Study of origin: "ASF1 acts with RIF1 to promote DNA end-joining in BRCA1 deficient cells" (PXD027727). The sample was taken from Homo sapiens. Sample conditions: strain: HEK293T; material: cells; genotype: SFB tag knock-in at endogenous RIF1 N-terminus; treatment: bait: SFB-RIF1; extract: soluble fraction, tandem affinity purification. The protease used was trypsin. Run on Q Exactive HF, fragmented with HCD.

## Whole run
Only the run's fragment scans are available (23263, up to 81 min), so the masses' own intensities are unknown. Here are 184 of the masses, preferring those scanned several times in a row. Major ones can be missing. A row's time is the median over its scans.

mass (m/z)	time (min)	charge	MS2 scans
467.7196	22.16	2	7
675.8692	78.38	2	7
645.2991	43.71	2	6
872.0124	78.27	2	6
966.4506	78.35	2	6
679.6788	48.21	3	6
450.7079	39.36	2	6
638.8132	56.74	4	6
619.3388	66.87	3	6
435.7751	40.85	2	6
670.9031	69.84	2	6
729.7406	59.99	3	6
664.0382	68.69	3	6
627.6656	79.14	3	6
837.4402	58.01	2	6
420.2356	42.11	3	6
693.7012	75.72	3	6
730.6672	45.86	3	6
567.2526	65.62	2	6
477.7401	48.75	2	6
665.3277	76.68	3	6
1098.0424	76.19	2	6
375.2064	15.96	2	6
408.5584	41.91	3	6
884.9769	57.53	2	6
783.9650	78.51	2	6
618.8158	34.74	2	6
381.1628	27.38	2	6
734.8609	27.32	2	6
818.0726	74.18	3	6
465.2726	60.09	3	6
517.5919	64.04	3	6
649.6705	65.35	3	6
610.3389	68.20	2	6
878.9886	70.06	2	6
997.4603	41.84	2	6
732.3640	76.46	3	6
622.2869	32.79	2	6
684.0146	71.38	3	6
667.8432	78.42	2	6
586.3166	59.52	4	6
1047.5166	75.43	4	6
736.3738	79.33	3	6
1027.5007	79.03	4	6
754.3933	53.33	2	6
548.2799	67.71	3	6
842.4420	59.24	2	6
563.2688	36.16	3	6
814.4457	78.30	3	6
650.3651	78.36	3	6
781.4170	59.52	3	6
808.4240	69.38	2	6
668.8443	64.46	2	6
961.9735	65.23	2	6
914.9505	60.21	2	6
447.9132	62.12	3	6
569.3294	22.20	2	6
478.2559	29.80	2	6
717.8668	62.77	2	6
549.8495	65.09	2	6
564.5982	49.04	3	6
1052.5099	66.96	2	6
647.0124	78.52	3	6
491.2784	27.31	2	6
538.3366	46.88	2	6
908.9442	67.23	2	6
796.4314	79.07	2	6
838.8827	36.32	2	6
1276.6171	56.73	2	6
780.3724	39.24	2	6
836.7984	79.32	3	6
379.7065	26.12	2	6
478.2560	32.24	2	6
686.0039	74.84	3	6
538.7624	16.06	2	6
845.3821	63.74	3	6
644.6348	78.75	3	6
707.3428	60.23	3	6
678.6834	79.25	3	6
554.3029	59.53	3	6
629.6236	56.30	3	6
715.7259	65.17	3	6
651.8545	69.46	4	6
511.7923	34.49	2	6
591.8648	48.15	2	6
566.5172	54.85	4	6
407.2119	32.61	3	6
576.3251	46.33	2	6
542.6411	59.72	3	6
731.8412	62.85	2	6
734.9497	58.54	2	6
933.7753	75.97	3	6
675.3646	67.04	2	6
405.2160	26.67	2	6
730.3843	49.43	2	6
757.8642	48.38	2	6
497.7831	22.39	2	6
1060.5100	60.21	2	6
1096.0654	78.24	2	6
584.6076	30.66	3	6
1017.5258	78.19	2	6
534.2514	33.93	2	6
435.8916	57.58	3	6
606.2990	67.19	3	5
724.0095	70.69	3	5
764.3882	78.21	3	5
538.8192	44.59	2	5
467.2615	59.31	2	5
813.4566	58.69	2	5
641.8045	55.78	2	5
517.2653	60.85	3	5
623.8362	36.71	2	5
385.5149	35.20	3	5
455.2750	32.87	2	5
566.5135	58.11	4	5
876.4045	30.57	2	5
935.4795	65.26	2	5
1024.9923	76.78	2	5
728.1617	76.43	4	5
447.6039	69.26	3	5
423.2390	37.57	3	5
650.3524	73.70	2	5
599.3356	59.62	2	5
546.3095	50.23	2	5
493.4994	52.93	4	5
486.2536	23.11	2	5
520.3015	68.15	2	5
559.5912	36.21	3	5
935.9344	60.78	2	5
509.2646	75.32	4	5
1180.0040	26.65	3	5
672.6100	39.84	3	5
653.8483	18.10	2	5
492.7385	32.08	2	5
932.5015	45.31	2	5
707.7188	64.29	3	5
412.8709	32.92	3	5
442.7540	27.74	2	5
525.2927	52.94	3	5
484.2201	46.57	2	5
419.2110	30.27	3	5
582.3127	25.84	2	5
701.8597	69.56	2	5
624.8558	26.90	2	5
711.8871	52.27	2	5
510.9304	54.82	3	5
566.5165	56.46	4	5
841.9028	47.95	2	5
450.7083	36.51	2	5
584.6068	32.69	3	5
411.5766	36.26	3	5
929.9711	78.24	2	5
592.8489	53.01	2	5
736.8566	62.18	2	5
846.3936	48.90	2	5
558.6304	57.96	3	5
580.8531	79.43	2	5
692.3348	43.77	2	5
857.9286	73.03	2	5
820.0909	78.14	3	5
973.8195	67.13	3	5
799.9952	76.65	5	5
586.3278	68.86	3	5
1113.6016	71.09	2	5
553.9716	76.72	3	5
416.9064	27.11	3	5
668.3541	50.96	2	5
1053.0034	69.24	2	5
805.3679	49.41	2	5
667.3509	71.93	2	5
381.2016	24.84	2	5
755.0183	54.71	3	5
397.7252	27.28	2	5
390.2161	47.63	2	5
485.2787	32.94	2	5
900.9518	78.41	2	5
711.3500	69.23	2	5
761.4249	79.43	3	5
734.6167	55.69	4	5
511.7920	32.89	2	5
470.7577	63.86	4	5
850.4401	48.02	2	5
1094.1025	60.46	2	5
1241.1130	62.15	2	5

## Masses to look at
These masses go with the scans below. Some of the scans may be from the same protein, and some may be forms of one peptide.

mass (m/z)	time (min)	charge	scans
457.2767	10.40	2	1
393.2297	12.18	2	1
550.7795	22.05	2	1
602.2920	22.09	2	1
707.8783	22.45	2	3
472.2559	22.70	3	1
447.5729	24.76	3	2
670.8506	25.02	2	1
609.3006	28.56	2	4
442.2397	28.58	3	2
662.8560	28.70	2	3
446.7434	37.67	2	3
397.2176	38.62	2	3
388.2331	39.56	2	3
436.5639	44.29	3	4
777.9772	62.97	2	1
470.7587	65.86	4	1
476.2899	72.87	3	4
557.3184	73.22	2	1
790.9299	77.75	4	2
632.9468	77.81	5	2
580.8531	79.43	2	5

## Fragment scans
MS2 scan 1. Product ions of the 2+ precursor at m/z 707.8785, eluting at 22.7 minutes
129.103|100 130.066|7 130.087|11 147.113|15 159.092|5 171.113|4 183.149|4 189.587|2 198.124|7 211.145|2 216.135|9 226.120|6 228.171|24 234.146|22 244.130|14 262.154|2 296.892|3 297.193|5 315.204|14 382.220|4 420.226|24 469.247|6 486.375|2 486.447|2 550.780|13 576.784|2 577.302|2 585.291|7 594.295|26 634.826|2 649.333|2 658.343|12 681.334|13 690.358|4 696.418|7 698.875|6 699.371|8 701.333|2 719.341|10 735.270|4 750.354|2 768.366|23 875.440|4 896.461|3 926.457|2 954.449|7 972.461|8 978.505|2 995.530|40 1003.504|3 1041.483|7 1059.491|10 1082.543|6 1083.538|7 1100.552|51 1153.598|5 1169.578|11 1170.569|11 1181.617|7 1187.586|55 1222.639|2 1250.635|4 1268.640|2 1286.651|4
Best hit: VKSPQRPSDWSK
Conf.: near certain, 99%
Source protein: Telomere-associated protein RIF1 (RIF1, Q5UIP0)
Fragment annotation:
  129.103 y1-H2O
  130.087 y1-NH3
  147.113 y1
  159.092 imm(W)
  198.124 internal PQ-CO
  211.145 b2-NH3
  216.135 y2-H2O
  226.120 internal PQ
  228.171 b2
  234.146 y2
  297.193 b3-H2O
  315.204 b3
  382.220 internal PQR
  420.226 y3
  550.780 y9++
  585.291 y10-H2O++
  594.295 y10++
  634.826 b11++
  649.333 y11-H2O++
  658.343 y11++
  681.334 internal PQRPSD
  696.418 b6
  698.875 precursor-H2O++
  699.371 precursor-NH3++
  701.333 y6-H2O
  719.341 y6
  875.440 y7
  978.505 b9-NH3
  995.530 b9
  1003.504 y8
  1082.543 y9-H2O
  1083.538 y9-H2O M+1
  1100.552 y9
  1169.578 y10-H2O
  1170.569 y10-NH3
  1181.617 b10
  1187.586 y10
  1250.635 b11-H2O
  1268.640 b11

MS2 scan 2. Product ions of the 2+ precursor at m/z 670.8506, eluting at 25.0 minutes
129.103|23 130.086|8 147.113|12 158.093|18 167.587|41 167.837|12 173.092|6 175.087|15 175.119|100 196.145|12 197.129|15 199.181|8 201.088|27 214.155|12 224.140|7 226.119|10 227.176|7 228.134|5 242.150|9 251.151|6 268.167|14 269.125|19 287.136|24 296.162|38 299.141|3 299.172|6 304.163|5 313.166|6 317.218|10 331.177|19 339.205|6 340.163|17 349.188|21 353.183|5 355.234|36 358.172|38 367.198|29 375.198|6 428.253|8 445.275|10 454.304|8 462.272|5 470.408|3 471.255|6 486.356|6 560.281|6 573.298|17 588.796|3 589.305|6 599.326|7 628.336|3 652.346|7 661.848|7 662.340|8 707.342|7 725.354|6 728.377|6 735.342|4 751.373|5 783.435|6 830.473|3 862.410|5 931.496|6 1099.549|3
Best hit: QLENKEHLW[+15.9949]K
Conf.: likely, 75%
Source protein: Telomere-associated protein RIF1 (RIF1, Q5UIP0), if the peptide is right
Fragment annotation:
  129.103 y1-H2O
  130.086 y1-NH3
  147.113 y1
  214.155 a2
  224.140 b2-H2O
  242.150 b2
  331.177 y2-H2O
  349.188 y2
  353.183 b3-H2O
  462.272 y3
  588.796 b9-H2O++
  599.326 y4
  661.848 precursor-H2O++
  662.340 precursor-NH3++
  725.354 b6-NH3
  728.377 y5
  862.410 b7-NH3
  1099.549 y8

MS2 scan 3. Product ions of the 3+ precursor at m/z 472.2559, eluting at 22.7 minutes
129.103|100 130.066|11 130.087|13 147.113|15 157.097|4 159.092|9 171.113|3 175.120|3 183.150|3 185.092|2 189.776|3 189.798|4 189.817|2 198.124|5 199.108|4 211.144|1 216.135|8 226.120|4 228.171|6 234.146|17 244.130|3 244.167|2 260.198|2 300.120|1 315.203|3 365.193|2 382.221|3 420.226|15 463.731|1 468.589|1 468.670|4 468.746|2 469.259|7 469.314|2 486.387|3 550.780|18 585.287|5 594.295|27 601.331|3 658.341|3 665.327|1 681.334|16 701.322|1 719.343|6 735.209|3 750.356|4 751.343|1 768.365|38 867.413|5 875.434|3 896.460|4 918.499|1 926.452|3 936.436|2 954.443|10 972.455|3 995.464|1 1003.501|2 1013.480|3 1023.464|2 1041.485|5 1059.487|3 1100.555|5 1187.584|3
Same neutral mass as scan 1, in a different charge state and at about the same time. Recurring here: scan 1's y6, y7, y8, y9, y9++, y10, y10++ and y11++.
Best hit: VKSPQRPSDWSK
Conf.: near certain, 99%
Source protein: Telomere-associated protein RIF1 (RIF1, Q5UIP0)
Fragment annotation:
  129.103 y1-H2O
  130.087 y1-NH3
  147.113 y1
  159.092 imm(W)
  211.144 b2-NH3
  216.135 y2-H2O
  228.171 b2
  234.146 y2
  300.120 internal PSD
  315.203 b3
  382.221 internal PQR
  420.226 y3
  550.780 y9++
  585.287 y10-H2O++
  594.295 y10++
  658.341 y11++
  681.334 internal PQRPSD
  701.322 y6-H2O
  719.343 y6
  875.434 y7
  1003.501 y8
  1100.555 y9
  1187.584 y10

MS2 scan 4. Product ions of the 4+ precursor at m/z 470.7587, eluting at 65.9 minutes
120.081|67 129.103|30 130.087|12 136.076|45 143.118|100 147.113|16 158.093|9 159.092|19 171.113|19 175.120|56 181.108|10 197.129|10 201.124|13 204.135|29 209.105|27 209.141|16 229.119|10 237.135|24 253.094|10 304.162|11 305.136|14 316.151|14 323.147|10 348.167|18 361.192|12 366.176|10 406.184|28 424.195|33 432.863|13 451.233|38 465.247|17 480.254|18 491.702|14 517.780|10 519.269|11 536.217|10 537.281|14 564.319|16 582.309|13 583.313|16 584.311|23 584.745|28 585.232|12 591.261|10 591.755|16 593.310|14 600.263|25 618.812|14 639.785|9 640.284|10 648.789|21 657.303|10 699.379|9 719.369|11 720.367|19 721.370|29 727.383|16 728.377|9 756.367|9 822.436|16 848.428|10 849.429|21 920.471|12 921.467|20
Best hit: HANTLITAVHDSFVAVGK
Conf.: very likely, 90%
Source protein: Telomere-associated protein RIF1 (RIF1, Q5UIP0)
Fragment annotation:
  120.081 imm(F)
  129.103 y1-H2O
  130.087 y1-NH3
  147.113 y1
  181.108 a2
  204.135 y2
  209.105 b2
  305.136 b3-H2O
  323.147 b3
  406.184 b4-H2O
  424.195 b4
  480.254 y9++
  519.269 b5-H2O
  537.281 b5
Probably co-isolated: HVEVQVFGDHHGNAVYLFER, charge 5, m/z 471.44; its peaks: y1 175.120, b2 237.135, y2 304.162, b3 366.176, y3 451.233, b4 465.247, y4 564.319, b5 593.310, y5 727.383

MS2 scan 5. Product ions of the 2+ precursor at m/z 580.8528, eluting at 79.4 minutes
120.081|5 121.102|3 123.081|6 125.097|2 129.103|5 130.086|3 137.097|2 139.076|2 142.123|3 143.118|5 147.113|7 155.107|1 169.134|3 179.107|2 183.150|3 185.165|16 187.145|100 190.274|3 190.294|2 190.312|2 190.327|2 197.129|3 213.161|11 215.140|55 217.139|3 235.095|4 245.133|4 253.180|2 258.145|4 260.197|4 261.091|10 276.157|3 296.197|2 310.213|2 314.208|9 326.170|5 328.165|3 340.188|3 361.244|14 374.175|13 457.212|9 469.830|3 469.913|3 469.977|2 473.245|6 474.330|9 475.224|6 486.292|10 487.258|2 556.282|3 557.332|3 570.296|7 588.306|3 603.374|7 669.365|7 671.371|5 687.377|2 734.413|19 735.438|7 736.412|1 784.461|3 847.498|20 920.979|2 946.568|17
Best hit: TLVLMEITIK
Conf.: near certain, 99%
Source protein: Telomere-associated protein RIF1 (RIF1, Q5UIP0)
Fragment annotation:
  129.103 y1-H2O
  130.086 y1-NH3
  147.113 y1
  185.165 internal LV-CO
  187.145 a2
  197.129 b2-H2O
  213.161 internal LV
  215.140 b2
  217.139 internal LM-CO
  245.133 internal LM
  260.197 y2
  261.091 internal ME
  296.197 b3-H2O
  314.208 b3
  361.244 y3
  374.175 internal LME
  473.245 internal VLME
  474.330 y4
  475.224 internal MEIT
  487.258 internal LMEI
  603.374 y5
  669.365 b6-H2O
  687.377 b6
  734.413 y6
  847.498 y7
  946.568 y8

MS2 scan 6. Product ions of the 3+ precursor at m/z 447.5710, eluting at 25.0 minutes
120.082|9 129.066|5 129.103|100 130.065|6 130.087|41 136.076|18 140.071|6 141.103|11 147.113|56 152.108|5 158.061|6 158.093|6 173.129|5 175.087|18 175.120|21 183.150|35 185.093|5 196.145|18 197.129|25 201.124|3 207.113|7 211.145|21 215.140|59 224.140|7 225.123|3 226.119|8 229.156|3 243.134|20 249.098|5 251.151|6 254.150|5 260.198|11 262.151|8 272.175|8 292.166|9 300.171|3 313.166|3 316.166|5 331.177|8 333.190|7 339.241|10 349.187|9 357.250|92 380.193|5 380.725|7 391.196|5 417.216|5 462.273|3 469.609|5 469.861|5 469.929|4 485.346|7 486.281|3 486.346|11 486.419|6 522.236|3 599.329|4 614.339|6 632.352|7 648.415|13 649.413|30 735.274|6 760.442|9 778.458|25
Best hit: QLENKEHLW[+15.9949]K
Conf.: toss-up, 40%
Source protein: Telomere-associated protein RIF1 (RIF1, Q5UIP0), if the peptide is right
Fragment annotation:
  129.103 y1-H2O
  130.087 y1-NH3
  147.113 y1
  224.140 b2-H2O
  225.123 b2-NH3
  300.171 y4++
  331.177 y2-H2O
  349.187 y2
  462.273 y3
  599.329 y4

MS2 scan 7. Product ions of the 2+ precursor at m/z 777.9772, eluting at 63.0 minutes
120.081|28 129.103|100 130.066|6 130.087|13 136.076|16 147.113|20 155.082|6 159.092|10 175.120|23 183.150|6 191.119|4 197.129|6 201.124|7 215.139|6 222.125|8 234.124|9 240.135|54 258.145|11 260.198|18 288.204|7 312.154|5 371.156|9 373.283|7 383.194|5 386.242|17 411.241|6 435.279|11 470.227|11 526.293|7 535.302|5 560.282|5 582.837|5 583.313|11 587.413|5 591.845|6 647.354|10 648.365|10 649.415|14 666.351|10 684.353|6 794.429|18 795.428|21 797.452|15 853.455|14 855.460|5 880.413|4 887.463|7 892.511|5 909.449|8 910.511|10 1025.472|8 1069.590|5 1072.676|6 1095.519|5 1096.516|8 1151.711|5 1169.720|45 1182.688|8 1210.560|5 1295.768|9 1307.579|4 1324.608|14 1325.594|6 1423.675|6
Best hit: KEKPGSEVLTLLLK
Conf.: near certain, 99%
Source protein: Telomere-associated protein RIF1 (RIF1, Q5UIP0)
Fragment annotation:
  129.103 y1-H2O
  130.087 y1-NH3
  147.113 y1
  240.135 b2-H2O
  258.145 b2
  260.198 y2
  371.156 internal PGSE
  373.283 y3
  386.242 b3
  470.227 internal PGSEV
  526.293 b10-H2O++
  535.302 b10++
  582.837 b11-H2O++
  583.313 internal PGSEVL
  587.413 y5
  591.845 b11++
  649.415 y12++
  855.460 b8
  1069.590 b10
  1072.676 y10
  1151.711 y11-H2O
  1169.720 y11
  1182.688 b11
  1295.768 b12

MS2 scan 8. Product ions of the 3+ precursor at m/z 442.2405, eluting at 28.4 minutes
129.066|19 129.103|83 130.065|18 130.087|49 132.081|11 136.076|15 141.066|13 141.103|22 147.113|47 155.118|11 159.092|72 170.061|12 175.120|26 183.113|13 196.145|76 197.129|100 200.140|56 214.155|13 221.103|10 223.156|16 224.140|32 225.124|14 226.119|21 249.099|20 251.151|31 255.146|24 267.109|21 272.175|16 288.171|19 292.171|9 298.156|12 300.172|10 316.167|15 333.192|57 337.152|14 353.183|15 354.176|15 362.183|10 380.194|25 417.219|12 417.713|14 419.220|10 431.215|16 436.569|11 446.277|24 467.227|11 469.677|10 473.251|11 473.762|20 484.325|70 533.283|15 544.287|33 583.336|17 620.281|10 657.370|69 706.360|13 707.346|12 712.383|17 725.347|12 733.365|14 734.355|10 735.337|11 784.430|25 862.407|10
Best hit: QLENKEHLWK
Conf.: near certain, 99%
Source protein: Telomere-associated protein RIF1 (RIF1, Q5UIP0)
Fragment annotation:
  129.103 y1-H2O
  130.087 y1-NH3
  147.113 y1
  159.092 imm(W)
  214.155 a2
  224.140 b2-H2O
  225.124 b2-NH3
  292.171 y4++
  316.167 y2-NH3
  333.192 y2
  353.183 b3-H2O
  362.183 internal EHL-H2O
  380.194 internal EHL
  431.215 b7-H2O++
  446.277 y3
  467.227 b4-H2O
  533.283 y8-H2O++
  583.336 y4
  712.383 y5
  725.347 b6-NH3
  862.407 b7-NH3

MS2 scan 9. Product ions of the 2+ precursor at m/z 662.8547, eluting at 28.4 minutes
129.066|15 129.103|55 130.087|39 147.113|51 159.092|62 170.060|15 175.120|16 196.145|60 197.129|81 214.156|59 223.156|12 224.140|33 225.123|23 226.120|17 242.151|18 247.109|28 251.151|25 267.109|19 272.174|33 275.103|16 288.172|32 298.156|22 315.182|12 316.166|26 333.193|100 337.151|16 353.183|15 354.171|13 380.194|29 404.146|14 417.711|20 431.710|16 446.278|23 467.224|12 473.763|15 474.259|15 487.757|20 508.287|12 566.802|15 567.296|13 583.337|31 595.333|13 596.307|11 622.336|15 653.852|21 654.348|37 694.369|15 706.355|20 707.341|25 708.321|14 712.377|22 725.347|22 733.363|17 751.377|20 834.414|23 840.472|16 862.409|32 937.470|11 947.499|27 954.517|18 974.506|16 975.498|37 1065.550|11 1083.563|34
The same neutral mass as scan 8, at another charge and at about the same time. The peaks in common include that scan's y1, y2, y3, y4 and y5.
Best hit: QLENKEHLWK
Conf.: near certain, 99%
Source protein: Telomere-associated protein RIF1 (RIF1, Q5UIP0)
Fragment annotation:
  129.103 y1-H2O
  130.087 y1-NH3
  147.113 y1
  159.092 imm(W)
  214.156 a2
  223.156 internal HL-CO
  224.140 b2-H2O
  225.123 b2-NH3
  242.151 b2
  251.151 internal HL
  267.109 internal EH
  315.182 y2-H2O
  316.166 y2-NH3
  333.193 y2
  353.183 b3-H2O
  354.171 b3-NH3
  380.194 internal EHL
  431.710 b7-NH3++
  446.278 y3
  467.224 b4-H2O
  487.757 b8-H2O++
  508.287 internal KEHL
  583.337 y4
  596.307 b5-NH3
  653.852 precursor-H2O++
  654.348 precursor-NH3++
  694.369 y5-H2O
  712.377 y5
  725.347 b6-NH3
  840.472 y6
  862.409 b7-NH3
  954.517 y7
  974.506 b8-H2O
  975.498 b8-NH3
  1065.550 y8-H2O
  1083.563 y8

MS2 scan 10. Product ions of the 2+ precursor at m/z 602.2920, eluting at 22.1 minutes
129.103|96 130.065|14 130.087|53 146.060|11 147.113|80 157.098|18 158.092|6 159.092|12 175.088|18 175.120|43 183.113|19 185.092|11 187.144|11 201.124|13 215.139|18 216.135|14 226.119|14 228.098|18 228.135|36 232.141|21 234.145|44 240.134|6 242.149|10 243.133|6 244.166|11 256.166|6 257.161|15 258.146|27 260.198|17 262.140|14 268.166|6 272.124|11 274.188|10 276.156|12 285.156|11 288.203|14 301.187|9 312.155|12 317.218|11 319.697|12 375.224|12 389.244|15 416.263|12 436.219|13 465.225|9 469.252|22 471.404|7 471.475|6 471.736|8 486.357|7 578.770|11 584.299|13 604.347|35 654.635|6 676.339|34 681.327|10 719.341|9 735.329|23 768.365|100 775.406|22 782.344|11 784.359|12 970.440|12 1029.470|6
Against scan 1, the neutral mass is about 211.17 Da lighter. Recurring here: that scan's y1 and y2. Moved by the same mass: scan 1's b10 to 970.440 (b8 here).
Best hit: SPQRPSDW[+15.9949]SK
Conf.: likely, 75%
Source protein: Telomere-associated protein RIF1 (RIF1, Q5UIP0), if the peptide is right
Fragment annotation:
  129.103 y1-H2O
  130.087 y1-NH3
  147.113 y1
  157.098 a2
  159.092 imm(W)
  185.092 b2
  216.135 y2-H2O
  234.145 y2
  285.156 a3
  436.219 y3
  469.252 b4
  735.329 y6
  768.365 b7
  970.440 b8

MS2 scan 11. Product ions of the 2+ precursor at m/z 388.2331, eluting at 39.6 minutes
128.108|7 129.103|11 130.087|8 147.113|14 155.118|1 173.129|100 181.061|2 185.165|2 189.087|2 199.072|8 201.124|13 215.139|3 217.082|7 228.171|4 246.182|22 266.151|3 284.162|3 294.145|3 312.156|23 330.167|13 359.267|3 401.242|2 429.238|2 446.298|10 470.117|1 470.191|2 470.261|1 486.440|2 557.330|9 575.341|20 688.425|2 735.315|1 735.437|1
Best hit: SLESIVK
Conf.: near certain, 99%
Source protein: Telomere-associated protein RIF1 (RIF1, Q5UIP0)
Fragment annotation:
  129.103 y1-H2O
  130.087 y1-NH3
  147.113 y1
  173.129 a2
  189.087 internal ES-CO
  199.072 internal ES-H2O
  201.124 b2
  215.139 y4-NH3++
  217.082 internal ES
  228.171 y2-H2O
  246.182 y2
  312.156 b3-H2O
  330.167 b3
  359.267 y3
  429.238 internal ESIV
  446.298 y4
  557.330 y5-H2O
  575.341 y5
  688.425 y6

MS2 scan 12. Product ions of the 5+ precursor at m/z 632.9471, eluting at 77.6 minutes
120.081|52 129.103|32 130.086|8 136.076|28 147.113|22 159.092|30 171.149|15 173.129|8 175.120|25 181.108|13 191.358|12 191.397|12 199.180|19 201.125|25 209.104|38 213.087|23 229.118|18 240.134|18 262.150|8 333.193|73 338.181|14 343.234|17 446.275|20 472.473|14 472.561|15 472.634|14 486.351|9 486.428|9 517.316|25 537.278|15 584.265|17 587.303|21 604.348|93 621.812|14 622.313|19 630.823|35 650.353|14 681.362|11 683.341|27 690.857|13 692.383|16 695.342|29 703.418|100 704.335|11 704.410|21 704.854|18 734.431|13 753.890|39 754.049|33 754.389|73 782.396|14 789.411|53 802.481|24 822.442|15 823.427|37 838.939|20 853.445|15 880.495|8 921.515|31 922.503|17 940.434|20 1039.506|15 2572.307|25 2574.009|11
Compared with scan 4, this peptide measures about 1280.69 Da heavier. Shared peaks include that scan's b2, b5 and y1.
Best hit: HANTLITAVHDSFVAVGKDAPDVVVSAIWK
Conf.: very likely, 90%
Source protein: Telomere-associated protein RIF1 (RIF1, Q5UIP0)
Fragment annotation:
  120.081 imm(F)
  129.103 y1-H2O
  130.086 y1-NH3
  147.113 y1
  159.092 imm(W)
  181.108 a2
  209.104 b2
  213.087 internal PD
  333.193 y2
  446.275 y3
  517.316 y4
  537.278 b5
  587.303 b11++
  604.348 y5
  621.812 b12-H2O++
  622.313 b12-NH3++
  630.823 b12++
  650.353 b6
  695.342 b13-H2O++
  703.418 y6
  753.890 b14++
  754.049 b22+++
  754.389 b22+++ M+1
  789.411 b15++
  802.481 y7
  822.442 b8
  838.939 b16++
  921.515 b9
  922.503 b18-H2O++

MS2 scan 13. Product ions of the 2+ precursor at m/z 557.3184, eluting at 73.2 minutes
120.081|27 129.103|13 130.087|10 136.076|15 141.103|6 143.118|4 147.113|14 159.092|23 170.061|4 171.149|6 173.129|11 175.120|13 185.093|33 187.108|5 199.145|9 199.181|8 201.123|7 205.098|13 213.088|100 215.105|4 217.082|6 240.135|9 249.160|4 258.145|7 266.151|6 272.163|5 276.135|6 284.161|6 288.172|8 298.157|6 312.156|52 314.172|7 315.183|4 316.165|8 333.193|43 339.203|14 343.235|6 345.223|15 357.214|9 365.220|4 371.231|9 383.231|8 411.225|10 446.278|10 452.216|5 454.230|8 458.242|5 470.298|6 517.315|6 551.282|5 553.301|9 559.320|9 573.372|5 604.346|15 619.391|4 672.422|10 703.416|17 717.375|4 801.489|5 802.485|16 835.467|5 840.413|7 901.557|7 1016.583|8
Relative to scan 12, the neutral mass is about 2047.08 Da lighter. Recurring here: that scan's y1, y2, y3, y4, y5, y6 and y7.
Best hit: PDVVVSAIWK
Conf.: near certain, 99%
Source protein: Telomere-associated protein RIF1 (RIF1, Q5UIP0)
Fragment annotation:
  129.103 y1-H2O
  130.087 y1-NH3
  147.113 y1
  159.092 imm(W)
  171.149 internal VV-CO
  185.093 a2
  187.108 internal VS
  199.145 internal VV
  213.088 b2
  215.105 internal DV
  240.135 internal VSA-H2O
  258.145 internal VSA
  272.163 internal SAI
  284.161 a3
  312.156 b3
  314.172 internal DVV
  315.183 y2-H2O
  316.165 y2-NH3
  333.193 y2
  357.214 internal VVSA
  371.231 internal VSAI
  383.231 a4
  411.225 b4
  446.278 y3
  458.242 internal SAIW
  517.315 y4
  604.346 y5
  703.416 y6
  802.485 y7
  901.557 y8
  1016.583 y9

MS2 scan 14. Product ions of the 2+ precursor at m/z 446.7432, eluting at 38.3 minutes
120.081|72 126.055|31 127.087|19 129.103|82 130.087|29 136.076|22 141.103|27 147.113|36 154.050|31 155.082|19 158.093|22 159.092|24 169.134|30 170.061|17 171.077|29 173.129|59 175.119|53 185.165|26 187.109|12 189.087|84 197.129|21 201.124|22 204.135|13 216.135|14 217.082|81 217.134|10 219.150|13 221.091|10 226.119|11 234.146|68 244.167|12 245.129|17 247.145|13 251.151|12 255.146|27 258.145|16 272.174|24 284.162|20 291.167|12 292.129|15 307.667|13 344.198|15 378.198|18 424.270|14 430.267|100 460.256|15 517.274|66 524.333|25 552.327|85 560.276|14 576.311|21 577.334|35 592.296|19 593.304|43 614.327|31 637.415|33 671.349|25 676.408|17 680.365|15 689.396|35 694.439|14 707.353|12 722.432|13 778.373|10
Best hit: SEVFPVSK
Conf.: near certain, 99%
Source protein: Telomere-associated protein RIF1 (RIF1, Q5UIP0)
Fragment annotation:
  120.081 imm(F)
  129.103 y1-H2O
  130.087 y1-NH3
  147.113 y1
  189.087 a2
  216.135 y2-H2O
  217.082 b2
  234.146 y2
  284.162 internal PVS
  344.198 internal VFP
  430.267 y4
  560.276 b5
  577.334 y5
  676.408 y6

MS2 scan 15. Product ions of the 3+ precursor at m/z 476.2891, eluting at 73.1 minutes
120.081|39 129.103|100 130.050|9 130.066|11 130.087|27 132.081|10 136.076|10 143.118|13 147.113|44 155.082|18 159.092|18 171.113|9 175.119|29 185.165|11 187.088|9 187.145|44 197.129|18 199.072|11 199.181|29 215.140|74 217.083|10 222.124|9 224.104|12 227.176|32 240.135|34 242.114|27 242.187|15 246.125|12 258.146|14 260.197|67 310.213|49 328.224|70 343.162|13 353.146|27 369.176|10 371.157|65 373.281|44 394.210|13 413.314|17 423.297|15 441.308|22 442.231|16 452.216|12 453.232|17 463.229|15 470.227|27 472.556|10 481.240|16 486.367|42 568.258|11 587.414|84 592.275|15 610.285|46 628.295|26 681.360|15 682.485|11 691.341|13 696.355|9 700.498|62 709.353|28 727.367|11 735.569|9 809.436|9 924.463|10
Relative to scan 7, the neutral mass is about 128.09 Da lighter. Shared peaks include that scan's y1, y2, y3 and y5. Moved by the same mass: that scan's b3 to 258.146 (b2 here), b8 to 727.367 (b7 here).
Best hit: EKPGSEVLTLLLK
Conf.: near certain, 99%
Source protein: Telomere-associated protein RIF1 (RIF1, Q5UIP0)
Fragment annotation:
  129.103 y1-H2O
  130.087 y1-NH3
  147.113 y1
  187.145 y3++
  224.104 internal PGS-H2O
  240.135 b2-H2O
  242.114 internal PGS
  242.187 y2-H2O
  258.146 b2
  260.197 y2
  310.213 internal LTL-H2O
  328.224 internal LTL
  371.157 internal PGSE
  373.281 y3
  394.210 b4-H2O
  441.308 internal LTLL
  470.227 internal PGSEV
  481.240 b5-H2O
  486.367 y4
  587.414 y5
  610.285 b6-H2O
  628.295 b6
  682.485 y6-H2O
  700.498 y6
  709.353 b7-H2O
  727.367 b7
  924.463 b9-NH3

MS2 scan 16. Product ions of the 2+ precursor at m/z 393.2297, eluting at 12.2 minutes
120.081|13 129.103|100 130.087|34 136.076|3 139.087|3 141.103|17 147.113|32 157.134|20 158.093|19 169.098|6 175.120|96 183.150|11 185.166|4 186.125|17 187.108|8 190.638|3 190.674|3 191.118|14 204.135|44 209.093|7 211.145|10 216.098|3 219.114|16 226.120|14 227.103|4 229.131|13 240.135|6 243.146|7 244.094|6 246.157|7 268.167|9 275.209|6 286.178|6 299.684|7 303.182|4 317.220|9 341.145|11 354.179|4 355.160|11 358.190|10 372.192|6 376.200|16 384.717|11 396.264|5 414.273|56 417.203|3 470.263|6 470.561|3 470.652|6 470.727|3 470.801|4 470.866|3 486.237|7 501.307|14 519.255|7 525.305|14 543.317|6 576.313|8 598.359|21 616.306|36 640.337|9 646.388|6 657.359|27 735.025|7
Best hit: KNEPLGK
Conf.: near certain, 99%
Source protein: Telomere-associated protein RIF1 (RIF1, Q5UIP0)
Fragment annotation:
  129.103 y1-H2O
  130.087 y1-NH3
  147.113 y1
  186.125 y2-H2O
  187.108 y2-NH3
  204.135 y2
  226.120 b2-NH3
  243.146 b2
  268.167 internal PLG
  317.220 y3
  341.145 internal NEP
  354.179 b3-H2O
  355.160 b3-NH3
  372.192 b3
  384.717 precursor-NH3++
  396.264 y4-H2O
  414.273 y4
  525.305 y5-H2O
  543.317 y5
  640.337 y6-NH3
  657.359 y6

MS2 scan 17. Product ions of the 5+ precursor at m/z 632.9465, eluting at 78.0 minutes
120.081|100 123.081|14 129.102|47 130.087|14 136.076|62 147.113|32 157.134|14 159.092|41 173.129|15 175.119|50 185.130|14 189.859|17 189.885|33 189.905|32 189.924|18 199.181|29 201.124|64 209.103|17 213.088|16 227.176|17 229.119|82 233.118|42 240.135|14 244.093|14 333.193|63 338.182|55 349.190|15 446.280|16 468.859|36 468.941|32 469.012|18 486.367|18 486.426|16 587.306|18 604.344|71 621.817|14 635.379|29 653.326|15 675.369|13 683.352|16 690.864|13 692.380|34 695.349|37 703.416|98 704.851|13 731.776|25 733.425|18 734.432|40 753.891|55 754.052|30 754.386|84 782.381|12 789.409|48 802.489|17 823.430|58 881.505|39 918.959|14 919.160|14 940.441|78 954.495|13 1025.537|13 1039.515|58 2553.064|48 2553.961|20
Same precursor as scan 12 and at about the same time. The peaks in common include scan 12's b15++, b22+++, y1, y2, y3, y5, y6 and y7.
Best hit: HANTLITAVHDSFVAVGKDAPDVVVSAIWK
Conf.: very likely, 90%
Source protein: Telomere-associated protein RIF1 (RIF1, Q5UIP0)
Fragment annotation:
  120.081 imm(F)
  129.102 y1-H2O
  130.087 y1-NH3
  147.113 y1
  159.092 imm(W)
  209.103 b2
  333.193 y2
  446.280 y3
  587.306 b11++
  604.344 y5
  621.817 b12-H2O++
  683.352 b20+++
  695.349 b13-H2O++
  703.416 y6
  753.891 b14++
  754.052 b22+++
  754.386 b14++ M+1
  789.409 b15++
  802.489 y7

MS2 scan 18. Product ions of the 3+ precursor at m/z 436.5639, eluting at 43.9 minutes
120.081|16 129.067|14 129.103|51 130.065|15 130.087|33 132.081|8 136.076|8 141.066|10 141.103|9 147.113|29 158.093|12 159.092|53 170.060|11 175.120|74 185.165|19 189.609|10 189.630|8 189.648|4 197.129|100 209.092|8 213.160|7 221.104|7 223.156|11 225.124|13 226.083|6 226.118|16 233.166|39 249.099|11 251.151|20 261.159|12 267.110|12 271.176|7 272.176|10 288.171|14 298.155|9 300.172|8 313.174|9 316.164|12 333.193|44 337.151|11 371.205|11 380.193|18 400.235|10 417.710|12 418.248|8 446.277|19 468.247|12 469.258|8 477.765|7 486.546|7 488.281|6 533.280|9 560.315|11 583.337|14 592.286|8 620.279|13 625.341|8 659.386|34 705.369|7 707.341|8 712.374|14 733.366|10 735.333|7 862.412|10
Against scan 9, this peptide measures about 17.02 Da lighter. Recurring here: scan 9's y1, y2, y3, y4 and y5. Moved by the same mass: that scan's b2 to 225.124.
Best hit: [-17.0265]-QLENKEHLWK
Conf.: near certain, 99%
Source protein: Telomere-associated protein RIF1 (RIF1, Q5UIP0)
Fragment annotation:
  129.103 y1-H2O
  130.087 y1-NH3
  147.113 y1
  159.092 imm(W)
  197.129 a2
  225.124 b2
  316.164 y2-NH3
  333.193 y2
  380.193 internal EHL
  446.277 y3
  477.765 y7++
  533.280 y8-H2O++
  583.337 y4
  707.341 b6-H2O
  712.374 y5
  862.412 b7

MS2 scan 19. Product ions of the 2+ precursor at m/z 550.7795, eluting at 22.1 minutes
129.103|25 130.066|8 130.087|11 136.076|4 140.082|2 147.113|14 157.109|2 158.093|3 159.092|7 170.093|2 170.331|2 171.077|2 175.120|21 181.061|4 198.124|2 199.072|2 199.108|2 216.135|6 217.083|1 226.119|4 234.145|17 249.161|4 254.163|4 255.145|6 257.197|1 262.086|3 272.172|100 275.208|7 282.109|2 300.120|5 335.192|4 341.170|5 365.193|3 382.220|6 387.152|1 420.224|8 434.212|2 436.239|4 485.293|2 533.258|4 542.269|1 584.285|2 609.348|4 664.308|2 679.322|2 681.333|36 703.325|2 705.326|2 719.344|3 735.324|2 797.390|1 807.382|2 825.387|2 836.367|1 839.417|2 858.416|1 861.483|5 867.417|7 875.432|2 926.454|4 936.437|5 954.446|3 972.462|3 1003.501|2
Relative to scan 1, the neutral mass is about 314.20 Da lighter. Recurring here: scan 1's y1, y2, y3, y6, y7 and y8. Shifted by that mass: scan 1's b6 to 382.220 (b3 here), b9 to 681.333 (b6 here), b10 to 867.417 (b7 here), b11 to 954.446 (b8 here).
Best hit: PQRPSDWSK
Conf.: near certain, 99%
Source protein: Telomere-associated protein RIF1 (RIF1, Q5UIP0)
Fragment annotation:
  129.103 y1-H2O
  130.087 y1-NH3
  147.113 y1
  159.092 imm(W)
  198.124 a2
  216.135 y2-H2O
  226.119 b2
  234.145 y2
  282.109 internal PSD-H2O
  300.120 internal PSD
  341.170 b6++
  365.193 b3-NH3
  382.220 b3
  420.224 y3
  434.212 b7++
  542.269 precursor-NH3++
  664.308 b6-NH3
  681.333 b6
  719.344 y6
  839.417 a7
  858.416 y7-NH3
  867.417 b7
  875.432 y7
  926.454 a8
  936.437 b8-H2O
  954.446 b8
  1003.501 y8

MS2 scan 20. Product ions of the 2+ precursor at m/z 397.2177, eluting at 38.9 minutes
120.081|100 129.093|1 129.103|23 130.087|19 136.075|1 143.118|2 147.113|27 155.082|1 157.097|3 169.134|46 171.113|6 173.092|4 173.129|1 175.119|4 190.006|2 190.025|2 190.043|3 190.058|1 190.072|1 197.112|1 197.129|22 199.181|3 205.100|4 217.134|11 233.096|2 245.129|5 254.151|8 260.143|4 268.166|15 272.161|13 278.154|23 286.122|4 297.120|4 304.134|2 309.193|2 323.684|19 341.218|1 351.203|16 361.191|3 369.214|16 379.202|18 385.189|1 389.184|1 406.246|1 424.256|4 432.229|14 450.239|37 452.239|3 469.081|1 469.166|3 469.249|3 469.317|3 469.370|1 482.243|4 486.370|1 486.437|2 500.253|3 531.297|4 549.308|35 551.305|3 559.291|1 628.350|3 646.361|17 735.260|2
Best hit: FPVATMK
Conf.: near certain, 99%
Source protein: Telomere-associated protein RIF1 (RIF1, Q5UIP0)
Fragment annotation:
  120.081 imm(F)
  129.103 y1-H2O
  130.087 y1-NH3
  143.118 internal VA-CO
  147.113 y1
  155.082 internal AT-H2O
  169.134 internal PV-CO
  171.113 internal VA
  173.092 internal AT
  197.129 internal PV
  205.100 internal TM-CO
  217.134 a2
  233.096 internal TM
  245.129 b2
  254.151 internal VAT-H2O
  260.143 y2-H2O
  268.166 internal PVA
  272.161 internal VAT
  278.154 y2
  286.122 internal ATM-H2O
  304.134 internal ATM
  323.684 y6++
  361.191 y3-H2O
  369.214 internal PVAT
  379.202 y3
  432.229 y4-H2O
  450.239 y4
  500.253 internal PVATM
  531.297 y5-H2O
  549.308 y5
  628.350 y6-H2O
  646.361 y6

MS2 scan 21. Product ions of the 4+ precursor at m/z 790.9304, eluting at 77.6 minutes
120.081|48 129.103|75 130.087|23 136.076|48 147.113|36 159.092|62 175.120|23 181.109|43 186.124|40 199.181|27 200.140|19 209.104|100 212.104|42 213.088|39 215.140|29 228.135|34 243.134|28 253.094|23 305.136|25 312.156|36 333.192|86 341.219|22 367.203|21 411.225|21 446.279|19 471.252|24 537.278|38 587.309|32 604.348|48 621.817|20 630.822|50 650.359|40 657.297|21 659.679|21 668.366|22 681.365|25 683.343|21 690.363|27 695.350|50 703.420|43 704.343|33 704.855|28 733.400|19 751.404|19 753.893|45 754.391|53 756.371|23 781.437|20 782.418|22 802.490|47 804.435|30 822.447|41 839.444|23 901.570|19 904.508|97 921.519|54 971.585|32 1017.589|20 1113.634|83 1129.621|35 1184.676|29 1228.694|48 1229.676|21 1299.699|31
The same neutral mass as scan 17, at another charge and at about the same time. Recurring here: that scan's b11++, b14++, y1, y2, y3, y5, y6 and y7.
Best hit: HANTLITAVHDSFVAVGKDAPDVVVSAIWK
Conf.: near certain, 99%
Source protein: Telomere-associated protein RIF1 (RIF1, Q5UIP0)
Fragment annotation:
  120.081 imm(F)
  129.103 y1-H2O
  130.087 y1-NH3
  147.113 y1
  159.092 imm(W)
  181.109 a2
  186.124 internal GK
  209.104 b2
  213.088 internal PD
  215.140 internal TL
  228.135 internal AVG
  253.094 internal HD
  305.136 b3-H2O
  312.156 internal PDV
  333.192 y2
  367.203 b7-H2O++
  411.225 internal PDVV
  446.279 y3
  537.278 b5
  587.309 b11++
  604.348 y5
  621.817 b12-H2O++
  630.822 b12++
  650.359 b6
  659.679 b19+++
  695.350 b13-H2O++
  703.420 y6
  733.400 b7-H2O
  751.404 b7
  753.893 b14++
  754.391 b14++ M+1
  802.490 y7
  804.435 b8-H2O
  822.447 b8
  921.519 b9
  1113.634 y10
  1184.676 y11
  1299.699 y12

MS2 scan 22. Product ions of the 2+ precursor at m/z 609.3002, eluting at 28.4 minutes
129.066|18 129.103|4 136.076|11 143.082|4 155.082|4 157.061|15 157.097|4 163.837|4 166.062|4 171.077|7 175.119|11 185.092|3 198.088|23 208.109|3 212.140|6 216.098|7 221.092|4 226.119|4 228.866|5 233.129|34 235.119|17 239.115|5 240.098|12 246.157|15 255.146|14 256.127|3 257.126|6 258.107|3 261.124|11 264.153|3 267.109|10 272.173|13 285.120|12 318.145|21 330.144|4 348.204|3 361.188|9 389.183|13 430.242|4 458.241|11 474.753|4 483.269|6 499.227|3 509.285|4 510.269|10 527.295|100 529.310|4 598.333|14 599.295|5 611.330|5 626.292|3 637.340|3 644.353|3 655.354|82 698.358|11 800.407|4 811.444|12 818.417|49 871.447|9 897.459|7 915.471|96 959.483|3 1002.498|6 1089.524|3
Best hit: GASSPYGAPGTPR
Conf.: near certain, 99%
Source protein: Telomere-associated protein RIF1 (RIF1, Q5UIP0)
Fragment annotation:
  129.066 b2
  136.076 imm(Y)
  155.082 internal PG
  157.097 internal SP-CO
  175.119 y1
  185.092 internal SP
  198.088 b3-H2O
  216.098 b3
  221.092 internal YG
  226.119 internal GAP
  233.129 internal PY-CO
  255.146 y2-NH3
  261.124 internal PY
  272.173 y2
  285.120 b4-H2O
  318.145 internal PYG
  389.183 internal PYGA
  430.242 y4
  458.241 y9++
  509.285 y5-H2O
  510.269 y5-NH3
  527.295 y5
  598.333 y6
  637.340 y7-H2O
  655.354 y7
  800.407 y8-H2O
  818.417 y8
  897.459 y9-H2O
  915.471 y9
  1002.498 y10

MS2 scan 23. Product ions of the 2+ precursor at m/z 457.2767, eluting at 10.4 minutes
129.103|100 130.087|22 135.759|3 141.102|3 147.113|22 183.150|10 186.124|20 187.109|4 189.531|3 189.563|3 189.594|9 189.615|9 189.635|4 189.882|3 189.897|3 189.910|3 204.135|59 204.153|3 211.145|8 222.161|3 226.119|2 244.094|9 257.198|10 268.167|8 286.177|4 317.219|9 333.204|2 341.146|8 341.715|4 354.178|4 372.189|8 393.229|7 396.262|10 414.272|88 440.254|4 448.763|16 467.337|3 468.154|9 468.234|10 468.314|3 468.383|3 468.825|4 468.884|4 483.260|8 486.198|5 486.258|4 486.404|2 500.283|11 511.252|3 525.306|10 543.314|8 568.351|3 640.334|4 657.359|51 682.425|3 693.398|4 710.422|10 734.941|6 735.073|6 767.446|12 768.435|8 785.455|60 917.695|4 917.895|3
Relative to scan 16, this peptide measures about 128.09 Da heavier. Shared peaks include scan 16's y1, y2, y3, y4, y5 and y6. Shifted by that mass: that scan's b3 to 500.283 (b4 here).
Best hit: KKNEPLGK
Conf.: near certain, 99%
Source protein: Telomere-associated protein RIF1 (RIF1, Q5UIP0)
Fragment annotation:
  129.103 y1-H2O
  130.087 y1-NH3
  147.113 y1
  183.150 internal PL-CO
  186.124 y2-H2O
  187.109 y2-NH3
  204.135 y2
  211.145 internal PL
  244.094 internal NE
  257.198 b2
  268.167 internal PLG
  317.219 y3
  341.146 internal NEP
  354.178 internal KNE-H2O
  372.189 internal KNE
  393.229 y7++
  396.262 y4-H2O
  414.272 y4
  448.763 precursor-NH3++
  483.260 b4-NH3
  500.283 b4
  525.306 y5-H2O
  543.314 y5
  640.334 y6-NH3
  657.359 y6
  682.425 a6
  693.398 b6-NH3
  710.422 b6
  767.446 b7
  785.455 y7

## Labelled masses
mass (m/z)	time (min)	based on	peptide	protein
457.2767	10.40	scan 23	KKNEPLGK	RIF1
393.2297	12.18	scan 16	KNEPLGK	RIF1
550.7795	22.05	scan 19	PQRPSDWSK	RIF1
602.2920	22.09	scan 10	SPQRPSDW[+15.9949]SK (uncertain)	RIF1, if the peptide is right
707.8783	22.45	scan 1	VKSPQRPSDWSK	RIF1
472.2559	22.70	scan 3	VKSPQRPSDWSK	RIF1
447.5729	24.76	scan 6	QLENKEHLW[+15.9949]K (only a guess)	RIF1, if the peptide is right
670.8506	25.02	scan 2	QLENKEHLW[+15.9949]K (uncertain)	RIF1, if the peptide is right
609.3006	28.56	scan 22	GASSPYGAPGTPR	RIF1
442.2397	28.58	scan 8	QLENKEHLWK	RIF1
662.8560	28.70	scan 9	QLENKEHLWK	RIF1
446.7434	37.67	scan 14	SEVFPVSK	RIF1
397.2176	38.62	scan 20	FPVATMK	RIF1
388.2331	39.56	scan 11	SLESIVK	RIF1
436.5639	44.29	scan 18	[-17.0265]-QLENKEHLWK	RIF1
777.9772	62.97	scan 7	KEKPGSEVLTLLLK	RIF1
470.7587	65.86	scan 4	HANTLITAVHDSFVAVGK	RIF1
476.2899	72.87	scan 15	EKPGSEVLTLLLK	RIF1
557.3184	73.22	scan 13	PDVVVSAIWK	RIF1
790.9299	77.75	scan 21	HANTLITAVHDSFVAVGKDAPDVVVSAIWK	RIF1
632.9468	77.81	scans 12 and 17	HANTLITAVHDSFVAVGKDAPDVVVSAIWK	RIF1
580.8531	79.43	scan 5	TLVLMEITIK	RIF1

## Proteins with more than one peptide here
- Scans 1, 3, 4, 5, 7, 8, 9, 11, 12, 13, 14, 15, 16, 17, 18, 19, 20, 21, 22 and 23: 15 peptides of Telomere-associated protein RIF1 (RIF1, Q5UIP0). These scans cover residues 399-411, 474-503, 519-557, 638-647, 696-702 and 780-799 of its 2472 residues. Scans 2, 6 and 10 may belong here too.